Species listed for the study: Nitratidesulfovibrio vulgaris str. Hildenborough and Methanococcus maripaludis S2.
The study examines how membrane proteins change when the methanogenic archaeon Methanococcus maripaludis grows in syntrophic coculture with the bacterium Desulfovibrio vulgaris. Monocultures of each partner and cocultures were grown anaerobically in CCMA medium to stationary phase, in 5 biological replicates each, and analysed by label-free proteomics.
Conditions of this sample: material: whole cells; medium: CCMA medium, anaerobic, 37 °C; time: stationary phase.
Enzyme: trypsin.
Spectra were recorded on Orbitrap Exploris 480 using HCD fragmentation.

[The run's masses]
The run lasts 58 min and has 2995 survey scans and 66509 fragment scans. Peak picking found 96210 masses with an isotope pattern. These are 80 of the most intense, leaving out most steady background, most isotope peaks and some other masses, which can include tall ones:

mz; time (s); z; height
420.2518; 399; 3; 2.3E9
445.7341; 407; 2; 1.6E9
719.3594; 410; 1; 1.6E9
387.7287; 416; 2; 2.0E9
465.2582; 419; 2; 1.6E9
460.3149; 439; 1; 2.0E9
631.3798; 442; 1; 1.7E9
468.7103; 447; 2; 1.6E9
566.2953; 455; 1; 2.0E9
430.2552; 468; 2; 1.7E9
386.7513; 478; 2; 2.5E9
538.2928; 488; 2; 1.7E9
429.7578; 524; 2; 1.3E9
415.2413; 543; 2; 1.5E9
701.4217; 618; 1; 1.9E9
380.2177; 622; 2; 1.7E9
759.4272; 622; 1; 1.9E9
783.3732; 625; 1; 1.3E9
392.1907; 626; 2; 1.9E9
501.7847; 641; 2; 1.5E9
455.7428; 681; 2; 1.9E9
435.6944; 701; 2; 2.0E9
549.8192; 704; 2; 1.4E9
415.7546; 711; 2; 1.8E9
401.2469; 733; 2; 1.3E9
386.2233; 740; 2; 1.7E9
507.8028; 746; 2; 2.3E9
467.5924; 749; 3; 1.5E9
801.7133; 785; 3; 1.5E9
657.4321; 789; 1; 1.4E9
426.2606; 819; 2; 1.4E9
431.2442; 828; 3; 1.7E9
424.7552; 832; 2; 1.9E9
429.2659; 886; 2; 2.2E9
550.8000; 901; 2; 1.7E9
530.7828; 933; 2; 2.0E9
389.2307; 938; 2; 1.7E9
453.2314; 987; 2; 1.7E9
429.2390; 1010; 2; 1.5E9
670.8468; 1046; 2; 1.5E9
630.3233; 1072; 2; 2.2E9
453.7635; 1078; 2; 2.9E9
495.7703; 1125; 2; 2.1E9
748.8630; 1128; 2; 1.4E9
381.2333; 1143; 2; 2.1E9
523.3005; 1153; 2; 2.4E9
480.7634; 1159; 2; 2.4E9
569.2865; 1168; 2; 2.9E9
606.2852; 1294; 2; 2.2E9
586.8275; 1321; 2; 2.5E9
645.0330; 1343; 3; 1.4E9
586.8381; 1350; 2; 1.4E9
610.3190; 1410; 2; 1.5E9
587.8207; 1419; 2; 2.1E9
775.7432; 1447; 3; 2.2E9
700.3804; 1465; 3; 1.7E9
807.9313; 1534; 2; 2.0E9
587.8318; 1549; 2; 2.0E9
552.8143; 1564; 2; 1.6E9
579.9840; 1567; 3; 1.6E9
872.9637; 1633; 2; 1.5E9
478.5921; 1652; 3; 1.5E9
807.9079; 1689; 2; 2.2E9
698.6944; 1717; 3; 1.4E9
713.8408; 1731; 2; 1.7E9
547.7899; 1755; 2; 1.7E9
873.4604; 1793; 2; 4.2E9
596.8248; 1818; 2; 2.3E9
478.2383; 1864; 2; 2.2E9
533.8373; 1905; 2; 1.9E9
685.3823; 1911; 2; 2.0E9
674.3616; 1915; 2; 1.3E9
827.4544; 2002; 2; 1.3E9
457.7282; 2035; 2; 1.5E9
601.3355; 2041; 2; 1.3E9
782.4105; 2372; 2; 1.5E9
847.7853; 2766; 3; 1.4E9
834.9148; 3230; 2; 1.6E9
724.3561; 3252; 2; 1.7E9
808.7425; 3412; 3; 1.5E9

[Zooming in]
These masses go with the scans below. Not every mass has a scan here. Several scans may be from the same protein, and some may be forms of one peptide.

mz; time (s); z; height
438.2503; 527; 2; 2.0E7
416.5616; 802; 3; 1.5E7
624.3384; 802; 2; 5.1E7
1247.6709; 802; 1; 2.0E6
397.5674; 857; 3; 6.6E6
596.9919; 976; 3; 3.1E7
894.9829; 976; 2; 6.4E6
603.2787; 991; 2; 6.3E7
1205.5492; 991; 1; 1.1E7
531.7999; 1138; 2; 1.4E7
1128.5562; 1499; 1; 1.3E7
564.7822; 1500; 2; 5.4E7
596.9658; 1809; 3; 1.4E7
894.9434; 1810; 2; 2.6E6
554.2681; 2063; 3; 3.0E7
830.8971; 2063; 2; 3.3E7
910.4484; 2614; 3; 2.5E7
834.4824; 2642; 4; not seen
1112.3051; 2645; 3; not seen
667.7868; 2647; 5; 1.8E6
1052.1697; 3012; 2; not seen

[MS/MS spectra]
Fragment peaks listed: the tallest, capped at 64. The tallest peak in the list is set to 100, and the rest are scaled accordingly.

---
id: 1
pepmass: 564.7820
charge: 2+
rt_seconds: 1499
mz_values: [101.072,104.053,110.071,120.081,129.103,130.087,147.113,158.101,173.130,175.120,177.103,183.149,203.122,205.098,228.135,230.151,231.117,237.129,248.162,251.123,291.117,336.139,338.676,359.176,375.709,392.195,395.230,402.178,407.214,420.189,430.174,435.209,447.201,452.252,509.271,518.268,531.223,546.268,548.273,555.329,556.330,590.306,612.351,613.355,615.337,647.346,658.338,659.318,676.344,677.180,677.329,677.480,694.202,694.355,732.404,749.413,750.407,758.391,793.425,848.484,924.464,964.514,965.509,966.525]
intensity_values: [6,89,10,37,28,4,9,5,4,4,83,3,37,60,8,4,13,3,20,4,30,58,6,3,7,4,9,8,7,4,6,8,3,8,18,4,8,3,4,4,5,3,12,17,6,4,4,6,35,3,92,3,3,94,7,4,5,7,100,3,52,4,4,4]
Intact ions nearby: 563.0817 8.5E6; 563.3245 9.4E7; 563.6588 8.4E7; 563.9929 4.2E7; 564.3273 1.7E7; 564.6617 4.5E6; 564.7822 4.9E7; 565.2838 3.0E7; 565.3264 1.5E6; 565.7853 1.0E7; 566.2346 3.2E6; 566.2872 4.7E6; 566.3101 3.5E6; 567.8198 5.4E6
Peak annotations: {"immonium Q": 101.072, "immonium M": 104.053, "immonium F": 120.081, "y1-H2O": 129.103, "y1-NH3": 130.087, "y1": 147.113, "a2": 177.103, "int. MV-CO": 203.122, "b2": 205.098, "int. VQ": 228.135, "y2-H2O": 230.151, "int. MV": 231.117, "y2": 248.162, "b3": 336.139, "y7-H2O^2": 338.676, "int. MVQ": 359.176, "y3": 395.230, "a4": 407.214, "b4": 435.209, "y4": 452.252, "y5": 509.271, "y7-H2O": 676.344, "y7-NH3": 677.329, "y7": 694.355, "y8": 793.425, "y9": 924.464}
First choice: GFMVQGGGFTK
Confidence: high, 99%
Also possible: -

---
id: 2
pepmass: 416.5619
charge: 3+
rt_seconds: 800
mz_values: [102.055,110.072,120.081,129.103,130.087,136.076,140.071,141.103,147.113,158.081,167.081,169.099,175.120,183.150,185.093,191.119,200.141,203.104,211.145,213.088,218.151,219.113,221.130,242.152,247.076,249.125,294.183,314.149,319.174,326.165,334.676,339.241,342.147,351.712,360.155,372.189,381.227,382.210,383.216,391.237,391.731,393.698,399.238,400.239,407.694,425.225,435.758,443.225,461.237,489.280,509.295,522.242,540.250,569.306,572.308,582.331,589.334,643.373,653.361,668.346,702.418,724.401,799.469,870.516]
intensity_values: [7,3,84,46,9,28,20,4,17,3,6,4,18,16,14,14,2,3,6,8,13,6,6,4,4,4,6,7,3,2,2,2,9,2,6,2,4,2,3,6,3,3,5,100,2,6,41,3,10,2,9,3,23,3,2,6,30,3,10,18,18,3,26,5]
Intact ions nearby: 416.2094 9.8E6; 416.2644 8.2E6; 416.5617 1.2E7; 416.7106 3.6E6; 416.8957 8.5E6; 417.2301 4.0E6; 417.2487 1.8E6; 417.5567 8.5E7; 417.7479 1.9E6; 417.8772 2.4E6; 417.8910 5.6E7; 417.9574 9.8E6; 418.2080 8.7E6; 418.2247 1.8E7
Peak annotations: {"a1": 102.055, "immonium F": 120.081, "y1-H2O": 129.103, "y1-NH3": 130.087, "int. AP-CO": 141.103, "y1": 147.113, "int. AP": 169.099, "int. PI-CO": 183.150, "int. FA-CO": 191.119, "y2-H2O": 200.141, "a2": 203.104, "int. PI": 211.145, "b2-H2O": 213.088, "y2": 218.151, "int. FA": 219.113, "int. TF-CO": 221.130, "int. TF": 249.125, "int. PIK": 339.241, "y6^2": 351.712, "b3-H2O": 360.155, "int. KNE": 372.189, "y7-H2O^2": 391.237, "y7^2": 400.239, "y8^2": 435.758, "y4-H2O": 443.225, "y4": 461.237, "y9^2": 509.295, "y5-NH3": 572.308, "int. PIKNE": 582.331, "y5": 589.334, "int. PIKNEA": 653.361, "y6": 702.418, "y7": 799.469, "y8": 870.516}
First choice: ETFAPIKNEAK
Confidence: high, 99%
Also possible: -

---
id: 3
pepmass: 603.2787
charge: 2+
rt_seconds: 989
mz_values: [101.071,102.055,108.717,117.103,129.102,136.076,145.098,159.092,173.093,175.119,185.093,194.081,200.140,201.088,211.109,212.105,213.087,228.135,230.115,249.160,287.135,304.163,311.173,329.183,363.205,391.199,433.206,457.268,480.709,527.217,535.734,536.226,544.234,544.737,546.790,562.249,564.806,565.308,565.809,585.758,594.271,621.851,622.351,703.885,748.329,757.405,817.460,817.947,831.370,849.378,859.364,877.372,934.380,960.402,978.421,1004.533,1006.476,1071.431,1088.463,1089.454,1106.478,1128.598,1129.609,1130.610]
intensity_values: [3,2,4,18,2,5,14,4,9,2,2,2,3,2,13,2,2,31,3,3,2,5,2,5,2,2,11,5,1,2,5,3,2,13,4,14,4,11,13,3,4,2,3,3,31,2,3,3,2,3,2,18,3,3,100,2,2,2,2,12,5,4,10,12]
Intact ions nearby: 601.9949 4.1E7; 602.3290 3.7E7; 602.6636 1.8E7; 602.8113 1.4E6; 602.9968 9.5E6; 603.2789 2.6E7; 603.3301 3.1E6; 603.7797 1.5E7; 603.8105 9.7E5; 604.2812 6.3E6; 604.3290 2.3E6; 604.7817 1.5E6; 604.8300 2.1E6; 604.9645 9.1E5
Peak annotations: {"immonium Q": 101.071, "immonium E": 102.055, "immonium W": 159.092, "a2": 200.140, "b2-NH3": 211.109, "int. QT-H2O": 212.105, "b2": 228.135, "int. QT": 230.115, "y2-NH3": 287.135, "y2": 304.163, "b3-H2O": 311.173, "b3": 329.183, "y3": 433.206, "y7-H2O^2": 480.709, "y4-H2O": 544.234, "y8-H2O^2": 544.737, "y4": 562.249, "parent-H2O^2": 594.271, "y5": 748.329, "y6-H2O": 859.364, "y6": 877.372, "y7-H2O": 960.402, "y7": 978.421, "y8-H2O": 1088.463, "y8-NH3": 1089.454, "y8": 1106.478}
First choice: VQTEWEERE
Confidence: high, 99%
Also possible: -

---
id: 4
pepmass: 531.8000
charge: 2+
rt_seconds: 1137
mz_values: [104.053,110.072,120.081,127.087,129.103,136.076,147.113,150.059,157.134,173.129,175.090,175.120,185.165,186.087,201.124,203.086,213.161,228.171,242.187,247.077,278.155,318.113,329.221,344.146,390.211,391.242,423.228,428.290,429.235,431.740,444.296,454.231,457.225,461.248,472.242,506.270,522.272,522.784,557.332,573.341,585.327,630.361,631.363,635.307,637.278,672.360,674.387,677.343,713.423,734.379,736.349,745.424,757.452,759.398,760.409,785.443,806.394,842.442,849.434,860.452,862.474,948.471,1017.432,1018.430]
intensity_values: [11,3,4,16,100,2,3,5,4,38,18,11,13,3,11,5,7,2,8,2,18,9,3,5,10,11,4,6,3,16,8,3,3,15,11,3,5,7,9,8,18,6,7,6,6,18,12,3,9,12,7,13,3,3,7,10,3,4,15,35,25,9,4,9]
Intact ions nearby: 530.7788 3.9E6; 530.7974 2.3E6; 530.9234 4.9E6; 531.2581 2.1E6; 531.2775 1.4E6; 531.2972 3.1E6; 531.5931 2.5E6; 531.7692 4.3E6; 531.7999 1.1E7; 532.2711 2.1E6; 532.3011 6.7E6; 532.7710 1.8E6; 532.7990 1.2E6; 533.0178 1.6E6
Peak annotations: {"y1-H2O": 129.103, "y1": 147.113, "a2": 173.129, "b2": 201.124, "y2-H2O": 242.187, "b3": 329.221, "y8-NH3^2": 423.228, "y8^2": 431.740, "parent-H2O^2": 522.784, "y6": 677.343, "y7": 734.379, "y8": 862.474}
First choice: LSKGSSENIK
Confidence: low, 40%
Also possible: anything else (low, 60%)

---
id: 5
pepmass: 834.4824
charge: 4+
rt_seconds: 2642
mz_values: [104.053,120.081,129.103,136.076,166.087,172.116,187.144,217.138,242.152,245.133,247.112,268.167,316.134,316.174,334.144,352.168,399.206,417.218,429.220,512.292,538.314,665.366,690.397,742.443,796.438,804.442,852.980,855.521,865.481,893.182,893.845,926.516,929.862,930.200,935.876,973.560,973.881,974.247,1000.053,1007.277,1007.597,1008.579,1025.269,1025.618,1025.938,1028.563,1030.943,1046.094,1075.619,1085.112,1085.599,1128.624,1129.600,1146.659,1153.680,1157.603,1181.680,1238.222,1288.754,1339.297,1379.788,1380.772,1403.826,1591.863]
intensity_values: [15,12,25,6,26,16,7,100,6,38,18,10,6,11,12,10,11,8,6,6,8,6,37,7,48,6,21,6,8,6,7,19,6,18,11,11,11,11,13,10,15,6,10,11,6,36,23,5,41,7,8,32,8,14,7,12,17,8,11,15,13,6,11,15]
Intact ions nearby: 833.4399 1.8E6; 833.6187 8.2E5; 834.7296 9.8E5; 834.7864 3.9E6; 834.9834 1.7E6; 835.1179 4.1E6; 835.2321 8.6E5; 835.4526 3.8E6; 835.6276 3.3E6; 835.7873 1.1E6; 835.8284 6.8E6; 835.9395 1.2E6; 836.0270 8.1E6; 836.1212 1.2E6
Peak annotations: {"immonium M": 104.053, "immonium F": 120.081, "y1-H2O": 129.103, "a2": 217.138, "int. IQ": 242.152, "b2": 245.133, "b3": 316.174, "b4-H2O": 399.206, "b4": 417.218, "b5-H2O": 512.292, "y9^2": 538.314, "y5": 665.366, "y14^2": 804.442, "y7": 865.481, "y24^3": 893.182, "y25^3": 935.876, "b18^2": 973.560, "y18^2": 1046.094, "y9": 1075.619, "y10": 1146.659, "y21^2": 1181.680, "y22^2": 1238.222, "y23^2": 1288.754}
First choice: MIATIQTTLGTIKIELFADKAPITVENFKK
Confidence: high, 99%
Also possible: -
Looks chimeric with: VM[+15.9949]SLGFFLPDPEQAVIWRGPVK (3+), giving b2 247.112, b3 334.144, y6 742.443, y7 855.521, y12 1379.788, y14 1591.863

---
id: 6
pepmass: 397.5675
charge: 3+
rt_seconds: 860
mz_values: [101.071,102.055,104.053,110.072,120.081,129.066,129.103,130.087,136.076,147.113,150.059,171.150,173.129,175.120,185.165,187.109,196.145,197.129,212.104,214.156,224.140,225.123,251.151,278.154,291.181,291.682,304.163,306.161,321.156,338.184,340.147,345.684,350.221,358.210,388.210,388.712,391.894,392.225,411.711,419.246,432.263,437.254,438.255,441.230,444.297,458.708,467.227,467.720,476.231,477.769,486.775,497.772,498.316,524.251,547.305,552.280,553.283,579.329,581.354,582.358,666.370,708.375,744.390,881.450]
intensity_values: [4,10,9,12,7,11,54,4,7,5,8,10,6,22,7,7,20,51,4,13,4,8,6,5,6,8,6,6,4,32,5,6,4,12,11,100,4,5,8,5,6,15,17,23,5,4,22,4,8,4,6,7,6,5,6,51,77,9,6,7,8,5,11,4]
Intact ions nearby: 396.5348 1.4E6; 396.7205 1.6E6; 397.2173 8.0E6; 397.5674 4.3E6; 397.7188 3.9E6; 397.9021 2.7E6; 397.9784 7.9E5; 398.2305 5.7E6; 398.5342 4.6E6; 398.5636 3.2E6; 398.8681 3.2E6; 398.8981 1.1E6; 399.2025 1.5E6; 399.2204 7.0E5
Peak annotations: {"immonium E": 102.055, "y1-H2O": 129.103, "y1-NH3": 130.087, "y1": 147.113, "parent-NH3^3": 391.894, "parent-NH3^3 13C": 392.225}
First choice: KLSKGSSENIK
Confidence: low, 40%
Also possible: anything else (low, 60%)

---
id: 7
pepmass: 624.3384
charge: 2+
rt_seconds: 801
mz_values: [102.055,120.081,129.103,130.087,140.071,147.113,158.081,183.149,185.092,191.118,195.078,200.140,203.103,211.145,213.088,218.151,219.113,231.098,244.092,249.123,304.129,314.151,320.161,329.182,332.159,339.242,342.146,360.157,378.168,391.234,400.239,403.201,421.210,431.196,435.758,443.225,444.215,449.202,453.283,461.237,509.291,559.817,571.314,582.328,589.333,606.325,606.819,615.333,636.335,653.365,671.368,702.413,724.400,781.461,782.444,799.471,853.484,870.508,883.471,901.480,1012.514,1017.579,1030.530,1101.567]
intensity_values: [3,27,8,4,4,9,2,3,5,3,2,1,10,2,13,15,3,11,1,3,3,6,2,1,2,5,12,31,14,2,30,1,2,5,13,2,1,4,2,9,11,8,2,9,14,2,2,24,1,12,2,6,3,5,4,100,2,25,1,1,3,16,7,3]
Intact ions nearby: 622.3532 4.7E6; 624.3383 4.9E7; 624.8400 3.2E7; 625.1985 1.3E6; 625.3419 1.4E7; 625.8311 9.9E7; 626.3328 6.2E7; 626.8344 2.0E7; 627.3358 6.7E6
The same neutral mass as scan 2, at another charge and at about the same time. Shared peaks include that scan's y4, y5, y6, y7, y7^2, y8, y8^2 and y9^2.
Peak annotations: {"a1": 102.055, "immonium F": 120.081, "y1-H2O": 129.103, "y1-NH3": 130.087, "y1": 147.113, "int. PI-CO": 183.149, "int. FA-CO": 191.118, "y2-H2O": 200.140, "a2": 203.103, "int. PI": 211.145, "b2-H2O": 213.088, "y2": 218.151, "int. FA": 219.113, "b2": 231.098, "int. NE": 244.092, "int. TF": 249.123, "int. TFA": 320.161, "y3-H2O": 329.182, "int. PIK": 339.242, "b3-H2O": 360.157, "b3": 378.168, "y7-H2O^2": 391.234, "y7^2": 400.239, "a4": 421.210, "b4-H2O": 431.196, "y8^2": 435.758, "y4-H2O": 443.225, "y4-NH3": 444.215, "b4": 449.202, "int. PIKN": 453.283, "y4": 461.237, "y9^2": 509.291, "y10^2": 559.817, "int. PIKNE": 582.328, "y5": 589.333, "parent-H2O^2": 615.333, "int. PIKNEA": 653.365, "y6": 702.413, "y7-H2O": 781.461, "y7-NH3": 782.444, "y7": 799.471, "y8-NH3": 853.484, "y8": 870.508, "b8-H2O": 883.471, "b8": 901.480, "b9-H2O": 1012.514, "y9": 1017.579, "b9": 1030.530, "b10": 1101.567}
First choice: ETFAPIKNEAK
Confidence: high, 99%
Also possible: -

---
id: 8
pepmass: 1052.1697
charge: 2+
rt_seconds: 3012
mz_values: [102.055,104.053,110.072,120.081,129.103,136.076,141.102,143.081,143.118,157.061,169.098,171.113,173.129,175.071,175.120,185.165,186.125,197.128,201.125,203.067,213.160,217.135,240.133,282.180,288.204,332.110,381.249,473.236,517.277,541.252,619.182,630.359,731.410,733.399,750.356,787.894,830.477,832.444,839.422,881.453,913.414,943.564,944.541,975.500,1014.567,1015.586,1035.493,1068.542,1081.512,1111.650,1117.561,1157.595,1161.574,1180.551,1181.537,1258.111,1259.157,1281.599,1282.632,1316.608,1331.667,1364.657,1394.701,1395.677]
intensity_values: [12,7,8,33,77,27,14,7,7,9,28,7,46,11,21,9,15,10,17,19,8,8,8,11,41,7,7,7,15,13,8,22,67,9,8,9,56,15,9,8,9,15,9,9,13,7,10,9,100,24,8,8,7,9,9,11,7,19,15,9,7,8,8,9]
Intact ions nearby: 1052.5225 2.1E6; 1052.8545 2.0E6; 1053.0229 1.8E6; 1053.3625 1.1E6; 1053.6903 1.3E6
Peak annotations: no ion series assigned
First choice: not identified

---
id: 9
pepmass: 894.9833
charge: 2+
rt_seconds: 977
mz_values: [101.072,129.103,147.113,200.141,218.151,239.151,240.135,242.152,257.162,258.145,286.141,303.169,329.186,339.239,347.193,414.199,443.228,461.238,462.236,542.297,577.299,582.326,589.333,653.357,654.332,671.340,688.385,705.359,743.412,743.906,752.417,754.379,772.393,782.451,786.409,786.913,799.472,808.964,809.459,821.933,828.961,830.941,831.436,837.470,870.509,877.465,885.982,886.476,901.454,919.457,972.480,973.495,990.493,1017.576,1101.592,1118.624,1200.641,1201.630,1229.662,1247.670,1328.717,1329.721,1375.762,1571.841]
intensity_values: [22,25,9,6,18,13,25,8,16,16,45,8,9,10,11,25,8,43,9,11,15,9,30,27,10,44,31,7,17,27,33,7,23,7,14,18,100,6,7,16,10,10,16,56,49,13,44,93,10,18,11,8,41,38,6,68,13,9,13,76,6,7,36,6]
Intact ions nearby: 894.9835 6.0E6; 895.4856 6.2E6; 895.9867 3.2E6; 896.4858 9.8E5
Compared with scan 2, the neutral mass is about 541.29 Da heavier. Shared peaks include that scan's y1, y2, y4, y5, y7 and y8.
Peak annotations: {"immonium Q": 101.072, "y1-H2O": 129.103, "y1": 147.113, "y2-H2O": 200.141, "y2": 218.151, "int. IQ": 242.152, "int. QK": 257.162, "a3": 258.145, "b3": 286.141, "y3-H2O": 329.186, "int. PIK": 339.239, "y3": 347.193, "b4": 414.199, "y4-H2O": 443.228, "y4": 461.238, "b5": 542.297, "int. PIKNE": 582.326, "y5": 589.333, "b6": 671.340, "y12^2": 688.385, "y13-H2O^2": 743.412, "y13-NH3^2": 743.906, "y13^2": 752.417, "b7-H2O": 754.379, "b7": 772.393, "y7-NH3": 782.451, "b14^2": 786.409, "b14^2 13C": 786.913, "y7": 799.472, "y14^2": 808.964, "y14^2 13C": 809.459, "b15^2": 821.933, "y15-NH3^2": 828.961, "y15^2": 837.470, "y8": 870.509, "parent-H2O^2": 885.982, "parent-NH3^2": 886.476, "b8-H2O": 901.454, "b8": 919.457, "b9-H2O": 972.480, "b9": 990.493, "y9": 1017.576, "y10-NH3": 1101.592, "y10": 1118.624, "b11": 1200.641, "y11-H2O": 1229.662, "y11": 1247.670, "b12": 1328.717, "b12 13C": 1329.721, "y12": 1375.762}
First choice: DGIQKETFAPIKNEAK
Confidence: high, 99%
Also possible: -

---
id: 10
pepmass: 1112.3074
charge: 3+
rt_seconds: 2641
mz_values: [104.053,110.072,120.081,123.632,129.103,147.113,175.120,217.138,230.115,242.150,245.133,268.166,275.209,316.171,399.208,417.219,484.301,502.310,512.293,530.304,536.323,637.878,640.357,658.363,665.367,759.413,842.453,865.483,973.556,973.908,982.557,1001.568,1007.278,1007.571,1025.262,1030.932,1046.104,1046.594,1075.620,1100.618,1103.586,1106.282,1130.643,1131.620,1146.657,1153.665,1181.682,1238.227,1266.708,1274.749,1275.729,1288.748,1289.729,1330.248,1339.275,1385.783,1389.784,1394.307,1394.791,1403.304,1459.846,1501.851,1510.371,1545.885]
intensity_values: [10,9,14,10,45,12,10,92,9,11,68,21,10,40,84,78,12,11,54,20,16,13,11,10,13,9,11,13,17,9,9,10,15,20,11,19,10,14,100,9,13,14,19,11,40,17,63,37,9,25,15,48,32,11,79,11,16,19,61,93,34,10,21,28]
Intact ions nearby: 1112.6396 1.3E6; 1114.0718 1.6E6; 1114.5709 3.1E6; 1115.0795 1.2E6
Same neutral mass as scan 5, in a different charge state and at about the same time. Shared peaks include that scan's y5, y7, y9, y10, y18^2, y21^2, y22^2 and y23^2.
Peak annotations: {"immonium M": 104.053, "immonium F": 120.081, "y1-H2O": 129.103, "y1": 147.113, "a2": 217.138, "int. QT": 230.115, "int. IQ": 242.150, "b2": 245.133, "y2": 275.209, "b3": 316.171, "b4-H2O": 399.208, "b4": 417.219, "a5": 502.310, "b5-H2O": 512.293, "b5": 530.304, "y4": 536.323, "y11^2": 637.878, "b6-H2O": 640.357, "b6": 658.363, "y5": 665.367, "b7": 759.413, "b8-H2O": 842.453, "y7": 865.483, "y28^3": 1030.932, "y18^2": 1046.104, "y9": 1075.620, "b21^2": 1130.643, "b11": 1131.620, "y10": 1146.657, "y21^2": 1181.682, "y22^2": 1238.227, "y11": 1274.749, "y23^2": 1288.748, "y24^2": 1339.275, "y12": 1389.784, "y25-H2O^2": 1394.307, "y25-NH3^2": 1394.791, "y25^2": 1403.304, "y26^2": 1459.846, "y27-NH3^2": 1501.851, "y27^2": 1510.371, "y28^2": 1545.885}
First choice: MIATIQTTLGTIKIELFADKAPITVENFKK
Confidence: high, 99%
Also possible: -

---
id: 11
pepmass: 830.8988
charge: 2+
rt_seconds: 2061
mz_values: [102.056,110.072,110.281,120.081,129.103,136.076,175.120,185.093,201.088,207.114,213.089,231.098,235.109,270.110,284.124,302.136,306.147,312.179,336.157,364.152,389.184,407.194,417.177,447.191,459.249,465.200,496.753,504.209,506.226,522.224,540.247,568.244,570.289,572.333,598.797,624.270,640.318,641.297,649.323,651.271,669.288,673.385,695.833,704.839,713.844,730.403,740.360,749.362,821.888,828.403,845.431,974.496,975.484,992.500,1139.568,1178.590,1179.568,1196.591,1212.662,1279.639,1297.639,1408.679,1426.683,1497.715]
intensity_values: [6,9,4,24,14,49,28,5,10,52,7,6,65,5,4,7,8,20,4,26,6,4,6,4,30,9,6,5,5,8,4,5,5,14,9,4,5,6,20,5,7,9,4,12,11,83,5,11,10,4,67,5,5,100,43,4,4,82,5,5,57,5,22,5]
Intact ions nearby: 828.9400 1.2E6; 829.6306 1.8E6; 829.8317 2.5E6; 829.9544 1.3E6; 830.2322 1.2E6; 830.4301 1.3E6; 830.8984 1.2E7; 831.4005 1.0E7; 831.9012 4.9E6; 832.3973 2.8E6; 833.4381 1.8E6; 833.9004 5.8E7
Peak annotations: {"immonium E": 102.056, "immonium H": 110.072, "immonium F": 120.081, "immonium Y": 136.076, "y1": 175.120, "int. AE": 201.088, "a2": 207.114, "int. ET-H2O": 213.089, "int. ET": 231.098, "b2": 235.109, "int. AET-H2O": 284.124, "int. AET": 302.136, "int. TGF": 306.147, "y2": 312.179, "a3": 336.157, "b3": 364.152, "b4-H2O": 447.191, "y3": 459.249, "b4": 465.200, "y8^2": 496.753, "b5-H2O": 504.209, "b5": 522.224, "y9^2": 570.289, "y4": 572.333, "y10^2": 598.797, "y11-H2O^2": 640.318, "a6": 641.297, "y11^2": 649.323, "b6": 669.288, "y5": 673.385, "y12-H2O^2": 704.839, "y12^2": 713.844, "y6": 730.403, "y13-H2O^2": 740.360, "y13^2": 749.362, "parent-H2O^2": 821.888, "y7-NH3": 828.403, "y7": 845.431, "y8-H2O": 974.496, "y8": 992.500, "y9": 1139.568, "y10-H2O": 1178.590, "y10-NH3": 1179.568, "y10": 1196.591, "y11-H2O": 1279.639, "y11": 1297.639, "y12-H2O": 1408.679, "y12": 1426.683, "y13": 1497.715}
First choice: YAETGFFDGTIFHR
Confidence: high, 99%
Also possible: -

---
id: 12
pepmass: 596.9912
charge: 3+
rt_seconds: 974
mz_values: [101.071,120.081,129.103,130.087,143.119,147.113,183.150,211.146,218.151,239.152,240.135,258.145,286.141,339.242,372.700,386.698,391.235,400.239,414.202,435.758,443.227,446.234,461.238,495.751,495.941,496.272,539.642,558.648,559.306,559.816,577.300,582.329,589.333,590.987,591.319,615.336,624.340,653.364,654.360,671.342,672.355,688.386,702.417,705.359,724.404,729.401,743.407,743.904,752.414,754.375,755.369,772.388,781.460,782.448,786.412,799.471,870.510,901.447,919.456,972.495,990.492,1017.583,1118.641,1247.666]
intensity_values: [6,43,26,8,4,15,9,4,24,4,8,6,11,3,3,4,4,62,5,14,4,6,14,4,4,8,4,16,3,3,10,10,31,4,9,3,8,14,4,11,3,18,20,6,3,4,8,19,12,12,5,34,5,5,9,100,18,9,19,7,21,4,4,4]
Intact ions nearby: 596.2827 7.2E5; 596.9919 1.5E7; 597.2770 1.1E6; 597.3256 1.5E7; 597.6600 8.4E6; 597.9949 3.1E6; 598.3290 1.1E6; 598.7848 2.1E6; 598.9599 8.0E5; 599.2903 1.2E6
The same neutral mass as scan 9, at another charge and at about the same time. Shared peaks include scan 9's y4, y5, y7, y8, y9, y11, y12^2 and y13^2.
Peak annotations: {"immonium Q": 101.071, "immonium F": 120.081, "y1-H2O": 129.103, "y1-NH3": 130.087, "y1": 147.113, "int. PI-CO": 183.150, "int. PI": 211.146, "y2": 218.151, "a3": 258.145, "b3": 286.141, "int. PIK": 339.242, "b7^2": 386.698, "y7-H2O^2": 391.235, "y7^2": 400.239, "b4": 414.202, "y8^2": 435.758, "y4-H2O": 443.227, "y4": 461.238, "b9^2": 495.751, "y14^3": 539.642, "y15^3": 558.648, "y10^2": 559.816, "int. PIKNE": 582.329, "y5": 589.333, "parent-H2O^3": 590.987, "parent-NH3^3": 591.319, "y11-H2O^2": 615.336, "y11^2": 624.340, "int. PIKNEA": 653.364, "b6": 671.342, "y12^2": 688.386, "y6": 702.417, "y13-H2O^2": 743.407, "y13-NH3^2": 743.904, "y13^2": 752.414, "b7-H2O": 754.375, "b7": 772.388, "y7-H2O": 781.460, "y7-NH3": 782.448, "b14^2": 786.412, "y7": 799.471, "y8": 870.510, "b8-H2O": 901.447, "b8": 919.456, "b9": 990.492, "y9": 1017.583, "y11": 1247.666}
First choice: DGIQKETFAPIKNEAK
Confidence: high, 99%
Also possible: -

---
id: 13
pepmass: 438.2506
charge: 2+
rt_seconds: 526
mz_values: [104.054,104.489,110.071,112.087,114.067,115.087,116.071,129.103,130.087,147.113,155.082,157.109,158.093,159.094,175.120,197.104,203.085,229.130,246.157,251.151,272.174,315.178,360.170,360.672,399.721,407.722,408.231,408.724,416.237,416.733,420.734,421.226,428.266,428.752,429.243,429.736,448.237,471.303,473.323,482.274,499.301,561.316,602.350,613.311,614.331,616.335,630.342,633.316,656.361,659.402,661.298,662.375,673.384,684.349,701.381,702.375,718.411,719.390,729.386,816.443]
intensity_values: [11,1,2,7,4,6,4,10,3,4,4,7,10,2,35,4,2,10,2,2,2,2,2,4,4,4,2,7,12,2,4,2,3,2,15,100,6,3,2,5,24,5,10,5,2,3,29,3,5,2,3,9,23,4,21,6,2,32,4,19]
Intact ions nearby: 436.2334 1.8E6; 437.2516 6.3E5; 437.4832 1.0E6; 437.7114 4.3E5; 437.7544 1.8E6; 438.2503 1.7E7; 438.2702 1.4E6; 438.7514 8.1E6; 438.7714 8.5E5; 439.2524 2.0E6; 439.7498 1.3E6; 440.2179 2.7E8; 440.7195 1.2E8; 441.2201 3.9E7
Peak annotations: {"immonium M": 104.054, "immonium R-NH3": 112.087, "y1-H2O": 157.109, "y1-NH3": 158.093, "y1": 175.120, "b2-NH3": 197.104, "int. AM": 203.085, "y2-NH3": 229.130, "y2": 246.157, "b3": 315.178, "y3-NH3": 360.170, "b4": 428.266, "parent-H2O^2": 429.243, "parent-NH3^2": 429.736, "y4": 448.237, "a5": 471.303, "b5-NH3": 482.274, "b5": 499.301, "y5": 561.316, "a6": 602.350, "b6-NH3": 613.311, "b6": 630.342, "y6": 662.375, "a7": 673.384, "b7-NH3": 684.349, "b7": 701.381, "y7": 719.390}
First choice: RGTIAMAR
Confidence: medium, 75%
Also possible: RGTLAMAR (very low, 25%)

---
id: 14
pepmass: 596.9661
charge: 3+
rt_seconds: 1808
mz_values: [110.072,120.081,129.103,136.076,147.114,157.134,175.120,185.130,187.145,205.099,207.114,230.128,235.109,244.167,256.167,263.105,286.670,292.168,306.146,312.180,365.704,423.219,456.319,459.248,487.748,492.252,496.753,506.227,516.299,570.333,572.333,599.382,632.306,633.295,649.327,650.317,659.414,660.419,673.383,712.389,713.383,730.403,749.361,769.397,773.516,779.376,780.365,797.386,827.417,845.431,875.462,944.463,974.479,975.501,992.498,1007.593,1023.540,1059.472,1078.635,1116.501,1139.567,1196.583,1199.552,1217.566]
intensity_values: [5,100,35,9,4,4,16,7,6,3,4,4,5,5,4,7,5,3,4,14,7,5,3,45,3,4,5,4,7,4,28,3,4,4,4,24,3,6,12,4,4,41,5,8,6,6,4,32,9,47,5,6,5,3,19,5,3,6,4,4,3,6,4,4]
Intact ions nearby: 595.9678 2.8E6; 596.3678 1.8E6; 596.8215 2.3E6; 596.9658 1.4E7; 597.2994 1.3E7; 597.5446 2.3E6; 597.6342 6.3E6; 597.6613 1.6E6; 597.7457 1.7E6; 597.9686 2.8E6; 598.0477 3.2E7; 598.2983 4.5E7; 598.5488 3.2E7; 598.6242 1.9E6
Compared with scan 11, the neutral mass is about 128.09 Da heavier. Shared peaks include that scan's y6, y7, y8, y8^2, y9, y10, y11^2 and y13^2. Shifted by that mass: that scan's b3 to 492.252 (b4 here), b5 to 650.317 (b6 here), b6 to 797.386 (b7 here).
Peak annotations: {"immonium H": 110.072, "immonium F": 120.081, "immonium Y": 136.076, "y1": 175.120, "int. GF": 205.099, "int. YA-CO": 207.114, "y3^2": 230.128, "int. YA": 235.109, "int. FD": 263.105, "y4^2": 286.670, "b2": 292.168, "int. TGF": 306.146, "y2": 312.180, "y6^2": 365.704, "y7^2": 423.219, "y3": 459.248, "y8-H2O^2": 487.748, "b4": 492.252, "y8^2": 496.753, "y4": 572.333, "b6-H2O": 632.306, "b6-NH3": 633.295, "y11^2": 649.327, "b6": 650.317, "y5": 673.383, "y6-H2O": 712.389, "y6-NH3": 713.383, "y6": 730.403, "y13^2": 749.361, "a7": 769.397, "b7-H2O": 779.376, "b7-NH3": 780.365, "b7": 797.386, "y7-H2O": 827.417, "y7": 845.431, "b8": 944.463, "y8-H2O": 974.479, "y8": 992.498, "b9": 1059.472, "b10": 1116.501, "y9": 1139.567, "y10": 1196.583, "b11-H2O": 1199.552, "b11": 1217.566}
First choice: KYAETGFFDGTIFHR
Confidence: high, 99%
Also possible: -

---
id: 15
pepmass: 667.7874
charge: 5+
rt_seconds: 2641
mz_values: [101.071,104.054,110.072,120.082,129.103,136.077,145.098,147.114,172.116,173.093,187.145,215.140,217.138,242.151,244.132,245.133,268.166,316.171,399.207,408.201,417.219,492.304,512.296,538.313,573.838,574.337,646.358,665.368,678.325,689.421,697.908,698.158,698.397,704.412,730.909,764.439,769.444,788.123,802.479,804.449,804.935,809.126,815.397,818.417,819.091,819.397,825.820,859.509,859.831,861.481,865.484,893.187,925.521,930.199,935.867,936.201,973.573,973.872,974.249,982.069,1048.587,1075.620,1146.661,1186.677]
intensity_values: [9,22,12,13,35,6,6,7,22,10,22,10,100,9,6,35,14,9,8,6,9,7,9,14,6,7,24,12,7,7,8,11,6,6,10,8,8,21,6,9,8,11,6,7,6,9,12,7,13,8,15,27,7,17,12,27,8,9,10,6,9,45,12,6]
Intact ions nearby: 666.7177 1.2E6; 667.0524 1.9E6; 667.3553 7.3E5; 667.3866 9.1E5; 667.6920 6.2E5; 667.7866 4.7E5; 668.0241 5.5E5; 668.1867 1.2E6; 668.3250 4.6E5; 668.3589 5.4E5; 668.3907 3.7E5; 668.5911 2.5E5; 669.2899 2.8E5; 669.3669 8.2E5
Same neutral mass as scan 5, at another charge and at about the same time. Shared peaks include scan 5's y5, y7, y9, y9^2, y10, y14^2, y24^3 and y25^3.
Peak annotations: {"immonium Q": 101.071, "immonium M": 104.054, "immonium F": 120.082, "y1-H2O": 129.103, "int. AT-CO": 145.098, "y1": 147.114, "int. AT": 173.093, "int. TI-CO": 187.145, "int. TI": 215.140, "a2": 217.138, "int. IQ": 242.151, "int. DK": 244.132, "b2": 245.133, "b3": 316.171, "b4-H2O": 399.207, "b4": 417.219, "b5-H2O": 512.296, "y9^2": 538.313, "y10^2": 573.838, "y15^3": 574.337, "y5": 665.368, "y13^2": 730.909, "y6": 764.439, "y21^3": 788.123, "y14^2": 804.449, "y22^3": 825.820, "y23^3": 859.509, "y7": 865.484, "y24^3": 893.187, "y16^2": 925.521, "y25^3": 935.867, "y25^3 13C": 936.201, "b18^2": 973.573, "y17^2": 982.069, "y9": 1075.620, "y10": 1146.661}
First choice: MIATIQTTLGTIKIELFADKAPITVENFKK
Confidence: high, 99%
Also possible: -

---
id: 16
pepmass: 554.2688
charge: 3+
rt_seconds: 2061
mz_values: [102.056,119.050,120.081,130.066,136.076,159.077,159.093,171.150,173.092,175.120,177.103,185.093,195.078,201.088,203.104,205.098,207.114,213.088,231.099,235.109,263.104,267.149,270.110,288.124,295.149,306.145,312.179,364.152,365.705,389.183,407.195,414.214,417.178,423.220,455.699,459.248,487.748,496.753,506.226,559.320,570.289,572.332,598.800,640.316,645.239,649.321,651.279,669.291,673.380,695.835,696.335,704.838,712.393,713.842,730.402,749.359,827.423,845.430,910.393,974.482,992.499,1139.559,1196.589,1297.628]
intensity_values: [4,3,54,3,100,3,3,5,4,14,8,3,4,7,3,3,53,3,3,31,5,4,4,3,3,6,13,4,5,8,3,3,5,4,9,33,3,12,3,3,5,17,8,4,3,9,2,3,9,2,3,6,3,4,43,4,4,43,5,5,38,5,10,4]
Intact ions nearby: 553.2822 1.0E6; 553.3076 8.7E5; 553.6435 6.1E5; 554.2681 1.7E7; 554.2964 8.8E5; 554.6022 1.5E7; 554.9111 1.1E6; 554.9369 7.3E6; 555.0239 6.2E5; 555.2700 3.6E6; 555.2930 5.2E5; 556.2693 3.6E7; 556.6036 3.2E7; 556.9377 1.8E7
The same neutral mass as scan 11, in a different charge state and at about the same time. The peaks in common include that scan's y9, y9^2, y10, y10^2, y11, y11^2, y12^2 and y13^2.
Peak annotations: {"immonium E": 102.056, "immonium F": 120.081, "immonium Y": 136.076, "int. TG": 159.077, "int. AE-CO": 173.092, "y1": 175.120, "int. GF-CO": 177.103, "int. AE": 201.088, "int. ET-CO": 203.104, "int. GF": 205.098, "a2": 207.114, "int. ET-H2O": 213.088, "int. ET": 231.099, "b2": 235.109, "int. FD": 263.104, "y2-NH3": 295.149, "int. TGF": 306.145, "y2": 312.179, "b3": 364.152, "y6^2": 365.705, "y7-H2O^2": 414.214, "y7^2": 423.220, "y3": 459.248, "y8-H2O^2": 487.748, "y8^2": 496.753, "y9^2": 570.289, "y4": 572.332, "y10^2": 598.800, "y11-H2O^2": 640.316, "y11^2": 649.321, "b6-H2O": 651.279, "b6": 669.291, "y5": 673.380, "y12-H2O^2": 704.838, "y6-H2O": 712.393, "y12^2": 713.842, "y6": 730.402, "y13^2": 749.359, "y7-H2O": 827.423, "y7": 845.430, "y8-H2O": 974.482, "y8": 992.499, "y9": 1139.559, "y10": 1196.589, "y11": 1297.628}
First choice: YAETGFFDGTIFHR
Confidence: high, 99%
Also possible: -

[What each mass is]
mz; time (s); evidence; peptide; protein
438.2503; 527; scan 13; RGTIAMAR (I or L uncertain); peptidylprolyl isomerase (A0A2L1CCJ2)
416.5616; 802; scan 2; ETFAPIKNEAK; peptidylprolyl isomerase (A0A2L1CCJ2)
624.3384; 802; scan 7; ETFAPIKNEAK; peptidylprolyl isomerase (A0A2L1CCJ2)
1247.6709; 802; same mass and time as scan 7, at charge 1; ETFAPIKNEAK; peptidylprolyl isomerase (A0A2L1CCJ2)
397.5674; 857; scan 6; KLSKGSSENIK (only a guess); FAD-dependent protein C-terminal domain-containing protein (A0A7J9PKL5), if the peptide is right
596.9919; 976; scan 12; DGIQKETFAPIKNEAK; peptidylprolyl isomerase (A0A2L1CCJ2)
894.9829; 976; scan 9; DGIQKETFAPIKNEAK; peptidylprolyl isomerase (A0A2L1CCJ2)
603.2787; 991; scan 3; VQTEWEERE; Biotin attachment protein (Q729X3)
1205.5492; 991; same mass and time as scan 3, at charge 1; VQTEWEERE; Biotin attachment protein (Q729X3)
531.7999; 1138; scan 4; LSKGSSENIK (only a guess); FAD-dependent protein C-terminal domain-containing protein (A0A7J9PKL5), if the peptide is right
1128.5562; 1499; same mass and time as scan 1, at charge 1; GFMVQGGGFTK; peptidylprolyl isomerase (A0A2L1CCJ2)
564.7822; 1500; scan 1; GFMVQGGGFTK; peptidylprolyl isomerase (A0A2L1CCJ2)
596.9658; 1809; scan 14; KYAETGFFDGTIFHR; peptidylprolyl isomerase (A0A2L1CCJ2)
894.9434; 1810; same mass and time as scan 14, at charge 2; KYAETGFFDGTIFHR; peptidylprolyl isomerase (A0A2L1CCJ2)
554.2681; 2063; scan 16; YAETGFFDGTIFHR; peptidylprolyl isomerase (A0A2L1CCJ2)
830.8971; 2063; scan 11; YAETGFFDGTIFHR; peptidylprolyl isomerase (A0A2L1CCJ2)
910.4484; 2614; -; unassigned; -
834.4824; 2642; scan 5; MIATIQTTLGTIKIELFADKAPITVENFKK; peptidylprolyl isomerase (A0A2L1CCJ2)
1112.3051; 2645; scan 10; MIATIQTTLGTIKIELFADKAPITVENFKK; peptidylprolyl isomerase (A0A2L1CCJ2)
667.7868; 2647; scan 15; MIATIQTTLGTIKIELFADKAPITVENFKK; peptidylprolyl isomerase (A0A2L1CCJ2)
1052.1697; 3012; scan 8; unassigned; -

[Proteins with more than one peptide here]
- Scans 1, 2, 5, 7, 9, 10, 11, 12, 13, 14, 15 and 16: 7 peptides of peptidylprolyl isomerase (ppiB_1, A0A2L1CCJ2, Methanococcus maripaludis). These scans cover residues 1-44, 48-74 and 81-88 of its 162 residues.